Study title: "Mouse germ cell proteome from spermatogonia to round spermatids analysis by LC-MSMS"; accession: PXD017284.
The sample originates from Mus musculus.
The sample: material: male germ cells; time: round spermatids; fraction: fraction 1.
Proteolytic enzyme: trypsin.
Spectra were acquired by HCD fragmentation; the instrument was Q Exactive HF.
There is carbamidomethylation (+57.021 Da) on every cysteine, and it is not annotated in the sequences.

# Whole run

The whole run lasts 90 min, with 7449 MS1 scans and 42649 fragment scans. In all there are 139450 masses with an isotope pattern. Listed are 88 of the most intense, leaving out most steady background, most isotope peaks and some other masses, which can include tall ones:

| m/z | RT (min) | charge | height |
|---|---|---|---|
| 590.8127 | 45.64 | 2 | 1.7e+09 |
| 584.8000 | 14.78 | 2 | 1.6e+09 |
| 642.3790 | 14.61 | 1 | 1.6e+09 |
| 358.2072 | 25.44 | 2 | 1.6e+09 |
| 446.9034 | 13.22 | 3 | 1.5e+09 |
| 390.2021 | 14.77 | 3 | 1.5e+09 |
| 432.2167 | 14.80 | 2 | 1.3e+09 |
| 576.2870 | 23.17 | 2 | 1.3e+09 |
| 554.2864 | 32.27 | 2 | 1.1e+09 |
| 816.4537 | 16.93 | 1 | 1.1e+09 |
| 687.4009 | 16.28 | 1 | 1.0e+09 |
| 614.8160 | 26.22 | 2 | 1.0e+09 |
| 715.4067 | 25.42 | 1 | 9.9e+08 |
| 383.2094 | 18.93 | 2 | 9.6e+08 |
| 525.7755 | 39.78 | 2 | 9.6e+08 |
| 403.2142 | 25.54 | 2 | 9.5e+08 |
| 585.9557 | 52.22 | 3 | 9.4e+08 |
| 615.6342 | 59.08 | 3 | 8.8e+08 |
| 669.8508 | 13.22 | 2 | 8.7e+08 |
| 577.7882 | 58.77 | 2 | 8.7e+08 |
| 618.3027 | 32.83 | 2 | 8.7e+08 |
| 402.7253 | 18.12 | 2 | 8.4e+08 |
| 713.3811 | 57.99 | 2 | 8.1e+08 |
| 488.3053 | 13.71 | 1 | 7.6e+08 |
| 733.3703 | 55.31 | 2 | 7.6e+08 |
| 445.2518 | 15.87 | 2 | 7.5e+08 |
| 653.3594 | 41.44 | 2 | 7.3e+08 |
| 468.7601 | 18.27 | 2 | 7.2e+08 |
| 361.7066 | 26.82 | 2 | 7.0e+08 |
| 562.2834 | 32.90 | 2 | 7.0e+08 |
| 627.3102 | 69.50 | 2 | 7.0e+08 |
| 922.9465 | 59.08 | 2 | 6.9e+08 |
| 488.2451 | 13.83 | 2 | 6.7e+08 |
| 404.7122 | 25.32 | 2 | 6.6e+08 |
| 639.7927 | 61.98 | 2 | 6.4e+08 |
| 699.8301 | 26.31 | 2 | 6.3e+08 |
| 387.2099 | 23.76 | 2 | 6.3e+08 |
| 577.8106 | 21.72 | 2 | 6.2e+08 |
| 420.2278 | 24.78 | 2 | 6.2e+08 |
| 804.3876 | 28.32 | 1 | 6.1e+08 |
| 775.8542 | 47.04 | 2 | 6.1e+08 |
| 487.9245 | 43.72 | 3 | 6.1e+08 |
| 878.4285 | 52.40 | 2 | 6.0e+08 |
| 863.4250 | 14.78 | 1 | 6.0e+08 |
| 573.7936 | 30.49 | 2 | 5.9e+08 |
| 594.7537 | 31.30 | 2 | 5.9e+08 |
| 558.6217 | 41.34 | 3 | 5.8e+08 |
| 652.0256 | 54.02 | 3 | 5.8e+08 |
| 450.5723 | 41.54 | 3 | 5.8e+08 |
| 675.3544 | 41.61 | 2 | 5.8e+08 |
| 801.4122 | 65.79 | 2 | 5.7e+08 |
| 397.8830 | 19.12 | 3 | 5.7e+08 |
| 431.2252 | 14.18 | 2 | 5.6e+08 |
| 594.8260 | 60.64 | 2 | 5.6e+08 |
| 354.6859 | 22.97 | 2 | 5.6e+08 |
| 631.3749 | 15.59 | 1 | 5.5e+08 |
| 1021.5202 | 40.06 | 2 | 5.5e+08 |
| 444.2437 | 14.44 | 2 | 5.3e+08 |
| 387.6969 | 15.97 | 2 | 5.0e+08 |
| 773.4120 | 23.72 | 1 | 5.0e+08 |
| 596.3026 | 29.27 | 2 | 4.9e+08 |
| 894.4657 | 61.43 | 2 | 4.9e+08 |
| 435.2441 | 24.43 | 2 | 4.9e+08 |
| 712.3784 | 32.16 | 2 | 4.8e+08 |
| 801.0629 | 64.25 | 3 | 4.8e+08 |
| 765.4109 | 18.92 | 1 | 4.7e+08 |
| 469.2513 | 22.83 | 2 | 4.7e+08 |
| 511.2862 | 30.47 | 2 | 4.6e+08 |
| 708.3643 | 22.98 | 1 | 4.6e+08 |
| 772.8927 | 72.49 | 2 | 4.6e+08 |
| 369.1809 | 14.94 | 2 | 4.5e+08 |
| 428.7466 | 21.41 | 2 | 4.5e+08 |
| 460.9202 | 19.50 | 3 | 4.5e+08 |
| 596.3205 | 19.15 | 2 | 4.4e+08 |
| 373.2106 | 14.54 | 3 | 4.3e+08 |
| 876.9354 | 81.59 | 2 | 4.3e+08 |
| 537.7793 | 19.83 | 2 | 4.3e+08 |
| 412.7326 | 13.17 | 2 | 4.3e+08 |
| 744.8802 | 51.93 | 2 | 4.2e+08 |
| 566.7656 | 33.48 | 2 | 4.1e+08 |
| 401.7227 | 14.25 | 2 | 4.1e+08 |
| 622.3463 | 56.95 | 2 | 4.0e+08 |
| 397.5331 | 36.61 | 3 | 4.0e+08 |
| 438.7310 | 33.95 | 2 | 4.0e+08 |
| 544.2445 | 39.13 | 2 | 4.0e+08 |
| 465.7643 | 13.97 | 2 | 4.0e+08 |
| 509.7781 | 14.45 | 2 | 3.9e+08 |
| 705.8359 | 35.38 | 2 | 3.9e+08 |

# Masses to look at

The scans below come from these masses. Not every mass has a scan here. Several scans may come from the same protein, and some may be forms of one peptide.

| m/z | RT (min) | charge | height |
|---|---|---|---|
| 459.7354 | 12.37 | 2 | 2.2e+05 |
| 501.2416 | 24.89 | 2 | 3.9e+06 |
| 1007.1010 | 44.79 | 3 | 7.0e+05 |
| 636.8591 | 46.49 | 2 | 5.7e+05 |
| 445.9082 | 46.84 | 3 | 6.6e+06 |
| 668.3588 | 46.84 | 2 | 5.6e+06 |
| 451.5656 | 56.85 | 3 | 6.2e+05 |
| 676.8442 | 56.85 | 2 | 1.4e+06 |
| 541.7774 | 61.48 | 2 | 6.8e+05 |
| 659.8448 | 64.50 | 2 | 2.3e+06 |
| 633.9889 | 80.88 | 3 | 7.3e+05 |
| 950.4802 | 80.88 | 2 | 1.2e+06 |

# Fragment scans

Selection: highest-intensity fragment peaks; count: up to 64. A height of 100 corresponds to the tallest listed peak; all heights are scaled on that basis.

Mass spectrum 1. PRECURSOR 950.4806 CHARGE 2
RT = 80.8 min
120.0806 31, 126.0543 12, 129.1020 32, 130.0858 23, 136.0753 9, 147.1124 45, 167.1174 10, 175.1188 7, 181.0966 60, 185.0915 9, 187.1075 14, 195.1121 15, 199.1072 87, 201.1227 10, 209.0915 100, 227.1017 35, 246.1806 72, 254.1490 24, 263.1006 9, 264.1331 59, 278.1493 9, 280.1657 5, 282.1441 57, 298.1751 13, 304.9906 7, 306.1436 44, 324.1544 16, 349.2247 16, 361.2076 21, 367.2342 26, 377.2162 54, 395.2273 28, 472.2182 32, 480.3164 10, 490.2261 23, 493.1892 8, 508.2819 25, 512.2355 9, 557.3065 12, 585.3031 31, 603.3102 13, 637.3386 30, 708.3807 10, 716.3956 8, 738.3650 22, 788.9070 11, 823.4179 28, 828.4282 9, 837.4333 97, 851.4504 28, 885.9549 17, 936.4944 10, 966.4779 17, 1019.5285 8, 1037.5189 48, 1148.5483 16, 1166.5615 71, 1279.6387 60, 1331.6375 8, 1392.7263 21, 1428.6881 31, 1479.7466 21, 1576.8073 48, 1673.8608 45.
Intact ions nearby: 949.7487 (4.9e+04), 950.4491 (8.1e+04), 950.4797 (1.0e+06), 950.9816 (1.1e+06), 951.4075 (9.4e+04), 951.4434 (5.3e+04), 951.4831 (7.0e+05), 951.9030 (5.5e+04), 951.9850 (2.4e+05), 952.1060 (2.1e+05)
Annotated peaks:
m/z 120.0806: immonium F
m/z 129.1020: y(1)-H2O
m/z 130.0858: y(1)-NH3
m/z 147.1124: y(1)
m/z 167.1174: internal-PP-CO
m/z 185.0915: internal-PS
m/z 195.1121: internal-PP
m/z 199.1072: a(2)
m/z 201.1227: internal-SL
m/z 209.0915: b(2)-H2O
m/z 227.1017: b(2)
m/z 246.1806: y(2)
m/z 263.1006: internal-FD
m/z 264.1331: internal-PPS-H2O
m/z 280.1657: internal-PSL-H2O
m/z 282.1441: internal-PPS
m/z 298.1751: internal-PSL
m/z 306.1436: b(3)-H2O
m/z 324.1544: b(3)
m/z 361.2076: y(3)
m/z 395.2273: internal-PPSL
m/z 490.2261: b(5)-H2O
m/z 493.1892: internal-TEFD
m/z 603.3102: b(6)-H2O
m/z 716.3956: b(7)-H2O
m/z 738.3650: y(6)
m/z 788.9070: y(14)(2+)
m/z 828.4282: y(15)-H2O(2+)
m/z 837.4333: y(15)(2+)
m/z 851.4504: y(7)
m/z 885.9549: y(16)(2+)
m/z 966.4779: y(8)
m/z 1037.5189: y(9)
m/z 1148.5483: y(10)-H2O
m/z 1166.5615: y(10)
m/z 1279.6387: y(11)
m/z 1392.7263: y(12)
m/z 1479.7466: y(13)
m/z 1576.8073: y(14)
m/z 1673.8608: y(15)
Likeliest peptide: EPPPSLLEADLTEFDVK
ID confidence: 99%
Protein: Patatin-like phospholipase domain-containing protein 7 (Pnpla7, A2AJ88)

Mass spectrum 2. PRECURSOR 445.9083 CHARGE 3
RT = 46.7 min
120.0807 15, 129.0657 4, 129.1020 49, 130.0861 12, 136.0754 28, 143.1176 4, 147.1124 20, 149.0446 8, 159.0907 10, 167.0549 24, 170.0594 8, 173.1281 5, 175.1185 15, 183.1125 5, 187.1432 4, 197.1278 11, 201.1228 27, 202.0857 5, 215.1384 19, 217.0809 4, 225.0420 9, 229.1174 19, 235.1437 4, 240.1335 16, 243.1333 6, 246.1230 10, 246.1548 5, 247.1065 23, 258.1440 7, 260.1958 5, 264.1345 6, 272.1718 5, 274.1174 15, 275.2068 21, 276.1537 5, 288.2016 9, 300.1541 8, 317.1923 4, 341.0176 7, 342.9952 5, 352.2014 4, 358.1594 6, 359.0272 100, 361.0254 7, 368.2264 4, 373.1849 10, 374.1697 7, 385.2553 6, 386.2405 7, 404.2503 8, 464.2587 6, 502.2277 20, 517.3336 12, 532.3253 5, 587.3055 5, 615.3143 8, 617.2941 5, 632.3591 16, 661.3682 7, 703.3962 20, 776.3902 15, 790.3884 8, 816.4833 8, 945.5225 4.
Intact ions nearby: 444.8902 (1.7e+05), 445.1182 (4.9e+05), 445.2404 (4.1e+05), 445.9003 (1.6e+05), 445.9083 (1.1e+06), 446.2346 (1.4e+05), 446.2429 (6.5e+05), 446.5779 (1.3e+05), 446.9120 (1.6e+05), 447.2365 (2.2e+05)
Annotated peaks:
m/z 129.1020: y(1)-H2O
m/z 130.0861: y(1)-NH3
m/z 136.0754: immonium Y
m/z 147.1124: y(1)
m/z 264.1345: a(2)
m/z 274.1174: b(2)-H2O
m/z 275.2068: y(2)
m/z 300.1541: internal-LAD
m/z 352.2014: y(6)(2+)
m/z 358.1594: internal-DLE
m/z 373.1849: b(3)-H2O
m/z 374.1697: b(3)-NH3
m/z 386.2405: y(3)-H2O
m/z 404.2503: y(3)
m/z 464.2587: y(8)-H2O(2+)
m/z 502.2277: b(4)-H2O
m/z 517.3336: y(4)
m/z 615.3143: b(5)-H2O
m/z 632.3591: y(5)
m/z 703.3962: y(6)
m/z 816.4833: y(7)
m/z 945.5225: y(8)
Likeliest peptide: QYVELADLEKK
ID confidence: 99%
Protein: Ropporin-1-like protein (Ropn1l, Q9EQ00)

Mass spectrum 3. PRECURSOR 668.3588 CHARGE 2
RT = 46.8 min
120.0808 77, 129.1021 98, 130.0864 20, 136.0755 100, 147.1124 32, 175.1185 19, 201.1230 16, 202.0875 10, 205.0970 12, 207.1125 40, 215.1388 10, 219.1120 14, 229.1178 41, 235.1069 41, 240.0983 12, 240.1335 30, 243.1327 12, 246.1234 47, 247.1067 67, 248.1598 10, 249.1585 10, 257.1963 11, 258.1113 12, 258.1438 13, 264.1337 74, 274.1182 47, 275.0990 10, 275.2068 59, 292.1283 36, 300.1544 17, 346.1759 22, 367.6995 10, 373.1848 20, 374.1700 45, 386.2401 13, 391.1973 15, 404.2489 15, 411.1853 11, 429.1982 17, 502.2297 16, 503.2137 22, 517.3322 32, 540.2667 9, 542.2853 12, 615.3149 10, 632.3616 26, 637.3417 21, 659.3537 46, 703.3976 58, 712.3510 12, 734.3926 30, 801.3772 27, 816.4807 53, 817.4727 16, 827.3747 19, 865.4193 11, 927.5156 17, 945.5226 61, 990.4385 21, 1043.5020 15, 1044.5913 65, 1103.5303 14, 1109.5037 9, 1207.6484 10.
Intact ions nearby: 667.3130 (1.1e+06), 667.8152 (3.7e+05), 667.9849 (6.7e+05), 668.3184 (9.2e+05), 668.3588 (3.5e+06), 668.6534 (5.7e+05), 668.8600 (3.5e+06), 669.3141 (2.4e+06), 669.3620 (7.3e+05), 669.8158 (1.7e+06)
Same neutral mass as scan 2, at another charge and at about the same time. Shared peaks include that scan's y(1), y(2), y(3), y(4), y(5), y(6), y(7) and y(8).
Annotated peaks:
m/z 129.1021: y(1)-H2O
m/z 130.0864: y(1)-NH3
m/z 136.0755: immonium Y
m/z 147.1124: y(1)
m/z 201.1230: internal-VE-CO
m/z 215.1388: internal-EL-CO
m/z 229.1178: internal-VE
m/z 240.1335: internal-EK-H2O
m/z 243.1327: internal-EL
m/z 257.1963: y(2)-H2O
m/z 258.1438: internal-EK
m/z 264.1337: a(2)
m/z 274.1182: b(2)-H2O
m/z 275.0990: b(2)-NH3
m/z 275.2068: y(2)
m/z 292.1283: b(2)
m/z 300.1544: internal-LAD
m/z 373.1848: b(3)-H2O
m/z 374.1700: b(3)-NH3
m/z 386.2401: y(3)-H2O
m/z 391.1973: b(3)
m/z 404.2489: y(3)
m/z 429.1982: internal-ELAD
m/z 502.2297: b(4)-H2O
m/z 503.2137: b(4)-NH3
m/z 517.3322: y(4)
m/z 615.3149: b(5)-H2O
m/z 632.3616: y(5)
m/z 659.3537: prec-H2O(2+)
m/z 703.3976: y(6)
m/z 801.3772: b(7)-H2O
m/z 816.4807: y(7)
m/z 927.5156: y(8)-H2O
m/z 945.5226: y(8)
m/z 1043.5020: b(9)-H2O
m/z 1044.5913: y(9)
m/z 1207.6484: y(10)
Likeliest peptide: QYVELADLEKK
ID confidence: 99%
Protein: Ropporin-1-like protein (Ropn1l, Q9EQ00)

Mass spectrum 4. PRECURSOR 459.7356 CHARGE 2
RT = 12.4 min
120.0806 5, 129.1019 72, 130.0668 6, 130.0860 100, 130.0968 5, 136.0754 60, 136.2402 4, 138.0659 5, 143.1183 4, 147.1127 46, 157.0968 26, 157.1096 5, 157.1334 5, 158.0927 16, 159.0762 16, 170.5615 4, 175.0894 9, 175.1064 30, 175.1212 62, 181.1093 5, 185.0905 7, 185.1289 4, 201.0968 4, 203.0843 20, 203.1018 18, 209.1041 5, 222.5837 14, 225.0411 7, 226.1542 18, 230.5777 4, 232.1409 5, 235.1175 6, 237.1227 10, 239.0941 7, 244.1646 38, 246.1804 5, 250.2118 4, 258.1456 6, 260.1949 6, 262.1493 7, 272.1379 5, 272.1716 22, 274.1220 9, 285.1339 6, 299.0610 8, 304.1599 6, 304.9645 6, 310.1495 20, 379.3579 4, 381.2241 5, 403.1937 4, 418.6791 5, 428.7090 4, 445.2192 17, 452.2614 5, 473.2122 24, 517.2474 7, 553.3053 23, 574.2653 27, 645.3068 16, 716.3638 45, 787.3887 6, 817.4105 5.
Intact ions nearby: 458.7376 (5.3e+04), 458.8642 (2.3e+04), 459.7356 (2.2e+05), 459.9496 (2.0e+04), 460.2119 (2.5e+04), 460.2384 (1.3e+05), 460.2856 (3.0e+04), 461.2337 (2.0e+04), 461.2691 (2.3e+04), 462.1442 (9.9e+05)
Annotated peaks:
m/z 129.1019: y(1)-H2O
m/z 130.0860: y(1)-NH3
m/z 136.0754: immonium Y
m/z 147.1127: y(1)
m/z 175.1064: a(2)
m/z 185.0905: b(2)-H2O
m/z 203.1018: b(2)
m/z 226.1542: y(2)-H2O
m/z 244.1646: y(2)
m/z 310.1495: internal-TAH
m/z 381.2241: y(3)
m/z 452.2614: y(4)
m/z 473.2122: internal-YTAH
m/z 553.3053: y(5)
m/z 716.3638: y(6)
m/z 817.4105: y(7)
Likeliest peptide: TTYTAHPK
ID confidence: 99%
Protein: Hepatocyte growth factor-regulated tyrosine kinase substrate (Hgs, Q99LI8)

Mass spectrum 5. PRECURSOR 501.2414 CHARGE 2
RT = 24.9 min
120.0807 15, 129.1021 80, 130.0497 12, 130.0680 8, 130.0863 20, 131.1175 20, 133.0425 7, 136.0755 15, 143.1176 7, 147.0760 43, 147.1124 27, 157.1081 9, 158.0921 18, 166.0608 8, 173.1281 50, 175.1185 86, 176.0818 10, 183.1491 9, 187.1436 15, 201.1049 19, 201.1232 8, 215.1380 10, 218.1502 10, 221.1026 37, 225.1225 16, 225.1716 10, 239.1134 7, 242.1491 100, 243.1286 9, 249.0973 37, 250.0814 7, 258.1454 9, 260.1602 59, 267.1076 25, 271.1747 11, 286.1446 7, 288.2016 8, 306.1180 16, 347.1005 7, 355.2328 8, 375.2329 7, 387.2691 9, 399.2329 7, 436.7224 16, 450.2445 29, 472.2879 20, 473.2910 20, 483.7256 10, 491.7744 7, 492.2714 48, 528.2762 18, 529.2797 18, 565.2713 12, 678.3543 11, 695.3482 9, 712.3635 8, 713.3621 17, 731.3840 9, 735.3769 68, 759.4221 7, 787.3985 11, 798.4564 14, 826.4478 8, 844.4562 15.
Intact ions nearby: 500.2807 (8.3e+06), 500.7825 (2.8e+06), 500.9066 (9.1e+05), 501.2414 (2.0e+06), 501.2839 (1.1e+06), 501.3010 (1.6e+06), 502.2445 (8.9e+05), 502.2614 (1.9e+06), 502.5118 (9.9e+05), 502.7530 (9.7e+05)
Annotated peaks:
m/z 120.0807: immonium F
m/z 157.1081: y(1)-H2O
m/z 158.0921: y(1)-NH3
m/z 175.1185: y(1)
m/z 239.1134: a(2)
m/z 249.0973: b(2)-H2O
m/z 267.1076: b(2)
m/z 306.1180: b(3)-H2O
m/z 436.7224: y(7)(2+)
m/z 450.2445: y(3)
m/z 565.2713: y(4)
m/z 678.3543: y(5)
m/z 735.3769: y(6)
Likeliest peptide: EHGLDFQR
ID confidence: 99%
Protein: Phosphomevalonate kinase (Pmvk, Q9D1G2)

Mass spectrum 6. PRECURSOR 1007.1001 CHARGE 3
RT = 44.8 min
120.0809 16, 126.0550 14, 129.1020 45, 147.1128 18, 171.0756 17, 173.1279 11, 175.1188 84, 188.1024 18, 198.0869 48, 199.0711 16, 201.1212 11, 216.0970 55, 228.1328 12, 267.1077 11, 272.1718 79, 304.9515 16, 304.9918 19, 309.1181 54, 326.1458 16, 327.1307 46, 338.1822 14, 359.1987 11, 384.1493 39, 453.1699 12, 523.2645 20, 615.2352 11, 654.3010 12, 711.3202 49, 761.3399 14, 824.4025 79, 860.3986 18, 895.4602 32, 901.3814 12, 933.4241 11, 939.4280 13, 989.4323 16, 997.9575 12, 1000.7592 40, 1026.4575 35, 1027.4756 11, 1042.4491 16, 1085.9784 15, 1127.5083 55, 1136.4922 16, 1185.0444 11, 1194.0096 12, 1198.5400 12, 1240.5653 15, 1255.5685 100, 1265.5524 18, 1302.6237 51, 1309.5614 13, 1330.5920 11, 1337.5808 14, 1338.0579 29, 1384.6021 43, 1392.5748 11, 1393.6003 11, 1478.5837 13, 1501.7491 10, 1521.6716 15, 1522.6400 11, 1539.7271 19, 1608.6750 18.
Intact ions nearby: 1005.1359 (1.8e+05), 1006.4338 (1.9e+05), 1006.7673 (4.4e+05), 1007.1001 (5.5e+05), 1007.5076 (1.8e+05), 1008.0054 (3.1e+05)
Annotated peaks:
m/z 120.0809: immonium F
m/z 175.1188: y(1)
m/z 188.1024: a(2)
m/z 198.0869: b(2)-H2O
m/z 199.0711: b(2)-NH3
m/z 216.0970: b(2)
m/z 267.1077: internal-HE
m/z 326.1458: b(3)-H2O
m/z 327.1307: b(3)-NH3
m/z 384.1493: b(4)-NH3
m/z 523.2645: y(4)
m/z 615.2352: b(7)-NH3
m/z 654.3010: y(5)
m/z 711.3202: y(6)
m/z 761.3399: y(14)(2+)
m/z 824.4025: y(7)
m/z 901.3814: b(18)-H2O(2+)
m/z 933.4241: y(17)(2+)
m/z 939.4280: y(8)
m/z 1000.7592: prec-NH3(3+)
m/z 1026.4575: y(9)
m/z 1042.4491: y(19)(2+)
m/z 1085.9784: y(20)(2+)
m/z 1127.5083: y(10)
m/z 1136.4922: y(21)(2+)
m/z 1198.5400: y(11)
m/z 1255.5685: y(12)
m/z 1265.5524: y(24)(2+)
m/z 1337.5808: y(26)(2+)
m/z 1384.6021: y(13)
m/z 1392.5748: b(14)-NH3
m/z 1521.6716: y(14)
m/z 1608.6750: y(15)
Likeliest peptide: QSQGSGSNTSAFQESHEGATSDLGMAYNR as its M+2 isotope
ID confidence: 95%
Protein: Patatin-like phospholipase domain-containing protein 7 (Pnpla7, A2AJ88)

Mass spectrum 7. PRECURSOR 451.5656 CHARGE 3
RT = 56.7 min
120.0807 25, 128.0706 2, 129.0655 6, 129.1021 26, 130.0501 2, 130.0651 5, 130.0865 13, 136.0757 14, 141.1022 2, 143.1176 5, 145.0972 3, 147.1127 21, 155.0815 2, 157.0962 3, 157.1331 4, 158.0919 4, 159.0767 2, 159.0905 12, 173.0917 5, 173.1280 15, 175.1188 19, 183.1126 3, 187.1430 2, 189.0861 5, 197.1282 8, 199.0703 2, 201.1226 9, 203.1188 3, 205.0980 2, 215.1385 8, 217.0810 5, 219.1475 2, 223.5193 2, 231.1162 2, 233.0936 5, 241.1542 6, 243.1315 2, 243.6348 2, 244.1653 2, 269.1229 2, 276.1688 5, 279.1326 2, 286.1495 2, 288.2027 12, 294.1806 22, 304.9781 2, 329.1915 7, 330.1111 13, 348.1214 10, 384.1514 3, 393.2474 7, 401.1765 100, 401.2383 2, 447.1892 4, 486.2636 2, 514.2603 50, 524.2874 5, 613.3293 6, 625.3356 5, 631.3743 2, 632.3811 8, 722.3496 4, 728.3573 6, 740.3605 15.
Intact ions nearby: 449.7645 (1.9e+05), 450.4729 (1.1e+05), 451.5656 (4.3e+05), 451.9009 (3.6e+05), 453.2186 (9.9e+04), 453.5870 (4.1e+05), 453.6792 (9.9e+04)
Annotated peaks:
m/z 120.0807: immonium F
m/z 129.1021: y(1)-H2O
m/z 130.0865: y(1)-NH3
m/z 147.1127: y(1)
m/z 189.0861: internal-DT-CO
m/z 197.1282: y(3)(2+)
m/z 199.0703: internal-DT-H2O
m/z 203.1188: internal-MV-CO
m/z 205.0980: internal-TM-CO
m/z 217.0810: internal-DT
m/z 231.1162: internal-MV
m/z 233.0936: internal-TM
m/z 269.1229: b(2)-NH3
m/z 276.1688: y(2)-H2O
m/z 286.1495: b(2)
m/z 294.1806: y(2)
m/z 330.1111: internal-DTM-H2O
m/z 348.1214: internal-DTM
m/z 384.1514: b(3)-NH3
m/z 393.2474: y(3)
m/z 401.1765: b(3)
m/z 447.1892: internal-VDTM
m/z 486.2636: a(4)
m/z 514.2603: b(4)
m/z 524.2874: y(4)
m/z 613.3293: b(5)
m/z 625.3356: y(5)
m/z 722.3496: y(6)-H2O
m/z 728.3573: b(6)
m/z 740.3605: y(6)
Likeliest peptide: REDIVDTMVFK
ID confidence: 99%
Protein: Ataxin-2-like protein (Atxn2l, Q7TQH0)

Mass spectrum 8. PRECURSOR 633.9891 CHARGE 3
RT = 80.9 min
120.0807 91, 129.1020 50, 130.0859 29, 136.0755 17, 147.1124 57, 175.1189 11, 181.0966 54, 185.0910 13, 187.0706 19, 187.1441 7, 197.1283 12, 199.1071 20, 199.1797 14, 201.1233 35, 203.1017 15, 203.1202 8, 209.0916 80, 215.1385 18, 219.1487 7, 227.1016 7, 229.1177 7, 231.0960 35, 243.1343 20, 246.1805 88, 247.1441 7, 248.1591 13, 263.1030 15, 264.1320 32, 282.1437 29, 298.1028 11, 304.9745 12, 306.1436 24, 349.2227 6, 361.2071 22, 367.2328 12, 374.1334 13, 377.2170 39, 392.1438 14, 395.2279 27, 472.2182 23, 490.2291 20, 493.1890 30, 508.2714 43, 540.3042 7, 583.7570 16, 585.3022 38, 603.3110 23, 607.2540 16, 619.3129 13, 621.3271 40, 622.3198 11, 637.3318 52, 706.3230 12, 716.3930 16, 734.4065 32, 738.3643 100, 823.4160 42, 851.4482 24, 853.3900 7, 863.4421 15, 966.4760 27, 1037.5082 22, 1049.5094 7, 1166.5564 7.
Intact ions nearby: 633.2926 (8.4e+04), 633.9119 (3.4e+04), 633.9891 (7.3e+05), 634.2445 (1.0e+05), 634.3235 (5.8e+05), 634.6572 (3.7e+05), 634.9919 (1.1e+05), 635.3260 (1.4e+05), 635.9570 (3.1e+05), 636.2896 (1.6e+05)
The same neutral mass as scan 1, at another charge and at about the same time. Recurring here: that scan's y(1), y(2), y(3), y(6), y(7), y(8), y(9) and y(10).
Annotated peaks:
m/z 120.0807: immonium F
m/z 129.1020: y(1)-H2O
m/z 130.0859: y(1)-NH3
m/z 147.1124: y(1)
m/z 185.0910: internal-PS
m/z 187.0706: internal-AD
m/z 187.1441: internal-LT-CO
m/z 197.1283: internal-LT-H2O
m/z 199.1071: a(2)
m/z 201.1233: internal-SL
m/z 203.1017: internal-TE-CO
m/z 209.0916: b(2)-H2O
m/z 215.1385: internal-LT
m/z 227.1016: b(2)
m/z 229.1177: internal-DL
m/z 231.0960: internal-TE
m/z 243.1343: internal-LE
m/z 246.1805: y(2)
m/z 263.1030: internal-FD
m/z 264.1320: internal-PPS-H2O
m/z 282.1437: internal-PPS
m/z 306.1436: b(3)-H2O
m/z 361.2071: y(3)
m/z 374.1334: internal-EFD-H2O
m/z 392.1438: internal-EFD
m/z 395.2279: internal-PPSL
m/z 490.2291: b(5)-H2O
m/z 493.1890: internal-TEFD
m/z 508.2714: y(4)
m/z 540.3042: internal-PSLLE
m/z 603.3110: b(6)-H2O
m/z 619.3129: y(5)-H2O
m/z 621.3271: b(6)
m/z 716.3930: b(7)-H2O
m/z 734.4065: b(7)
m/z 738.3643: y(6)
m/z 851.4482: y(7)
m/z 863.4421: b(8)
m/z 966.4760: y(8)
m/z 1037.5082: y(9)
m/z 1049.5094: b(10)
m/z 1166.5564: y(10)
Likeliest peptide: EPPPSLLEADLTEFDVK
ID confidence: 99%
Protein: Patatin-like phospholipase domain-containing protein 7 (Pnpla7, A2AJ88)

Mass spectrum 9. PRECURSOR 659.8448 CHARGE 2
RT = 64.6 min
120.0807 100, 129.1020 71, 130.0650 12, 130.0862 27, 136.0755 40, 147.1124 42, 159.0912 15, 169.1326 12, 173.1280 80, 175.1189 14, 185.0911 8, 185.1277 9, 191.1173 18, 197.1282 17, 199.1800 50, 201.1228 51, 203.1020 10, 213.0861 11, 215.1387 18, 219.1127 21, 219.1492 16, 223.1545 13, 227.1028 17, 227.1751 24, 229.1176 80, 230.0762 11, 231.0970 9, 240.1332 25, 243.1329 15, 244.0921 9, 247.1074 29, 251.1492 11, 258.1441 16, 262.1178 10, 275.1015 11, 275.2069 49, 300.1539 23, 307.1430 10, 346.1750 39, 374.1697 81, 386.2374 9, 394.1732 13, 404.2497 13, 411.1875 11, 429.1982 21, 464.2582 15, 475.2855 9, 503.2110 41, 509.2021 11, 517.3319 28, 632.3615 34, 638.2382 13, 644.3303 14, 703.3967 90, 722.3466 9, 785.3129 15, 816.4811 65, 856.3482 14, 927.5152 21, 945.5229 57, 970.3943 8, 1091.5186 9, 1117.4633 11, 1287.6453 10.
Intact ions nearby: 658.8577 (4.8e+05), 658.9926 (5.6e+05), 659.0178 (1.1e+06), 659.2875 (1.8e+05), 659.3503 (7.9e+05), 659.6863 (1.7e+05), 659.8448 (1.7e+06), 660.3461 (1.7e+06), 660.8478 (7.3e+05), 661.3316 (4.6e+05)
Compared with scan 3, this peptide measures about 17.03 Da lighter. Recurring here: scan 3's y(1), y(2), y(3), y(4), y(5), y(6), y(7) and y(8). Moved by the same mass: that scan's b(2) to 275.1015, b(3) to 374.1697.
Annotated peaks:
m/z 129.1020: y(1)-H2O
m/z 130.0862: y(1)-NH3
m/z 136.0755: immonium Y
m/z 147.1124: y(1)
m/z 185.1277: internal-LA
m/z 201.1228: internal-VE-CO
m/z 215.1387: internal-EL-CO
m/z 229.1176: internal-VE
m/z 240.1332: internal-EK-H2O
m/z 243.1329: internal-EL
m/z 247.1074: a(2)
m/z 258.1441: internal-EK
m/z 275.1015: b(2)
m/z 275.2069: y(2)
m/z 300.1539: internal-LAD
m/z 346.1750: a(3)
m/z 374.1697: b(3)
m/z 386.2374: y(3)-H2O
m/z 404.2497: y(3)
m/z 429.1982: internal-ELAD
m/z 464.2582: y(8)-H2O(2+)
m/z 503.2110: b(4)
m/z 517.3319: y(4)
m/z 632.3615: y(5)
m/z 703.3967: y(6)
m/z 816.4811: y(7)
m/z 927.5152: y(8)-H2O
m/z 945.5229: y(8)
Likeliest peptide: [-17.0265]-QYVELADLEKK
ID confidence: 99%
Protein: Ropporin-1-like protein (Ropn1l, Q9EQ00)

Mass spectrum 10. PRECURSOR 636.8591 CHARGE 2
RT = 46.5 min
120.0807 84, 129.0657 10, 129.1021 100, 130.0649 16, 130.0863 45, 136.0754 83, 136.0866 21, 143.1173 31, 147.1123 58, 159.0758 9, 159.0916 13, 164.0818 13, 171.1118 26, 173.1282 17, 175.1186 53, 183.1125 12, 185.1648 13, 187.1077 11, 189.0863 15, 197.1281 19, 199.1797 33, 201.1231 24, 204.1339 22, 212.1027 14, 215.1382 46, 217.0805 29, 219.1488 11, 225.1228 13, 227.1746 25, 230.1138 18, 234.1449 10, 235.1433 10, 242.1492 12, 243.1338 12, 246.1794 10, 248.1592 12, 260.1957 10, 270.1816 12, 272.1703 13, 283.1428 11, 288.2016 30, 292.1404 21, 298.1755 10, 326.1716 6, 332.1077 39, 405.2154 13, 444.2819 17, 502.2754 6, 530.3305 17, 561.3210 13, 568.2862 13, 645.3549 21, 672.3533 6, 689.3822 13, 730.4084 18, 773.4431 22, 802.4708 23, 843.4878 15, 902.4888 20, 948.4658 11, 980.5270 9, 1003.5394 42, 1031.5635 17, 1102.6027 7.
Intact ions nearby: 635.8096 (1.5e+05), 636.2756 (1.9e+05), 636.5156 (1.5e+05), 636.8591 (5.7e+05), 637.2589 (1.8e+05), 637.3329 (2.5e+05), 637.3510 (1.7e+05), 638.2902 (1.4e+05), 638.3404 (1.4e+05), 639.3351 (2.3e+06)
Annotated peaks:
m/z 143.1173: a(2)
m/z 171.1118: b(2)
m/z 175.1186: y(1)
m/z 270.1816: b(3)
m/z 288.2016: y(2)
m/z 502.2754: y(8)(2+)
m/z 530.3305: y(4)
m/z 645.3549: y(5)
m/z 773.4431: y(6)
m/z 902.4888: y(7)
m/z 1003.5394: y(8)
m/z 1102.6027: y(9)
Likeliest peptide: GLVTEKDLELR
ID confidence: 99%
Protein: HAUS augmin-like complex subunit 8 (Haus8, Q99L00)

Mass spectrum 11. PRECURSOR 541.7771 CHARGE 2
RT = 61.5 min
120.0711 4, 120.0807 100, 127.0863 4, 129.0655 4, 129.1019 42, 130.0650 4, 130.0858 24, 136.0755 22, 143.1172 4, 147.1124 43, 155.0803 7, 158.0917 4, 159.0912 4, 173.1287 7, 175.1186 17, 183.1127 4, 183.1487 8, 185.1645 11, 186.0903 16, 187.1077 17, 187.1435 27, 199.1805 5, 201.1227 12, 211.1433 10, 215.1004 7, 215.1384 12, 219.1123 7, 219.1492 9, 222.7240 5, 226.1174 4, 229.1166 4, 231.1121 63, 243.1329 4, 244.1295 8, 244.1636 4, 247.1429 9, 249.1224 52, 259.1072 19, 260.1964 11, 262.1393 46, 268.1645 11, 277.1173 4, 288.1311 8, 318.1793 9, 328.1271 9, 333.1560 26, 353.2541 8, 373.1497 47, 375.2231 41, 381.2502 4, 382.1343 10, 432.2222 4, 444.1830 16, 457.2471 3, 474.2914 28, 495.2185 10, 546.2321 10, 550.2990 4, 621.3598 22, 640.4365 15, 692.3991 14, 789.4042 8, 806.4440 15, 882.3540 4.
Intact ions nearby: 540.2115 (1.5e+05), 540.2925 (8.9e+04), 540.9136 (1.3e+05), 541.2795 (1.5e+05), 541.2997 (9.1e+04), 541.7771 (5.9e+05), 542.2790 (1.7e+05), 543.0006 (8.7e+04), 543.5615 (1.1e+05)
Annotated peaks:
m/z 120.0807: immonium F
m/z 129.1019: y(1)-H2O
m/z 130.0858: y(1)-NH3
m/z 147.1124: y(1)
m/z 201.1227: internal-LD-CO
m/z 219.1123: internal-AF
m/z 219.1492: internal-FV-CO
m/z 229.1166: internal-LD
m/z 244.1295: y(2)-H2O
m/z 247.1429: internal-FV
m/z 249.1224: a(2)
m/z 259.1072: b(2)-H2O
m/z 262.1393: y(2)
m/z 277.1173: b(2)
m/z 318.1793: internal-AFV
m/z 333.1560: internal-FNA
m/z 373.1497: b(3)-H2O
m/z 375.2231: y(3)
m/z 432.2222: internal-NAFV
m/z 444.1830: b(4)-H2O
m/z 474.2914: y(4)
m/z 621.3598: y(5)
m/z 692.3991: y(6)
m/z 806.4440: y(7)
Likeliest peptide: EFNAFVLDK
ID confidence: 99%
Protein: Periodic tryptophan protein 2 homolog (Pwp2, Q8BU03)

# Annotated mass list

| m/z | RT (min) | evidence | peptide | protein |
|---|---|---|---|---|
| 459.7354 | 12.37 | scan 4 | TTYTAHPK | Hgs |
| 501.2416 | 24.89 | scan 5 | EHGLDFQR | Pmvk |
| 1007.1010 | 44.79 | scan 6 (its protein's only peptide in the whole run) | QSQGSGSNTSAFQESHEGATSDLGMAYNR as its M+2 isotope | Pnpla7 (rests on one peptide) |
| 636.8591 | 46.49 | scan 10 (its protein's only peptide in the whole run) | GLVTEKDLELR | Haus8 (rests on one peptide) |
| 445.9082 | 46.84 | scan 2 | QYVELADLEKK | Ropn1l |
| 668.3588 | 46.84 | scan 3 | QYVELADLEKK | Ropn1l |
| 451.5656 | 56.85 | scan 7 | REDIVDTMVFK | Atxn2l |
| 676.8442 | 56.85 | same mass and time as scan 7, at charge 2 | REDIVDTMVFK | Atxn2l |
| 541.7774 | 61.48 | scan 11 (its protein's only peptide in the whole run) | EFNAFVLDK | Pwp2 (rests on one peptide) |
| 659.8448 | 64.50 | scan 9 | [-17.0265]-QYVELADLEKK | Ropn1l |
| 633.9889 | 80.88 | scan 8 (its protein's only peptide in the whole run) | EPPPSLLEADLTEFDVK | Pnpla7 (rests on one peptide) |
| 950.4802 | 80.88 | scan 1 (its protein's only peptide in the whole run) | EPPPSLLEADLTEFDVK | Pnpla7 (rests on one peptide) |

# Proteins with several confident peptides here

- Scans 1, 6 and 8: 2 peptides of Patatin-like phospholipase domain-containing protein 7 (Pnpla7, A2AJ88). These scans cover residues 137-153 and 394-422 of its 1352 residues.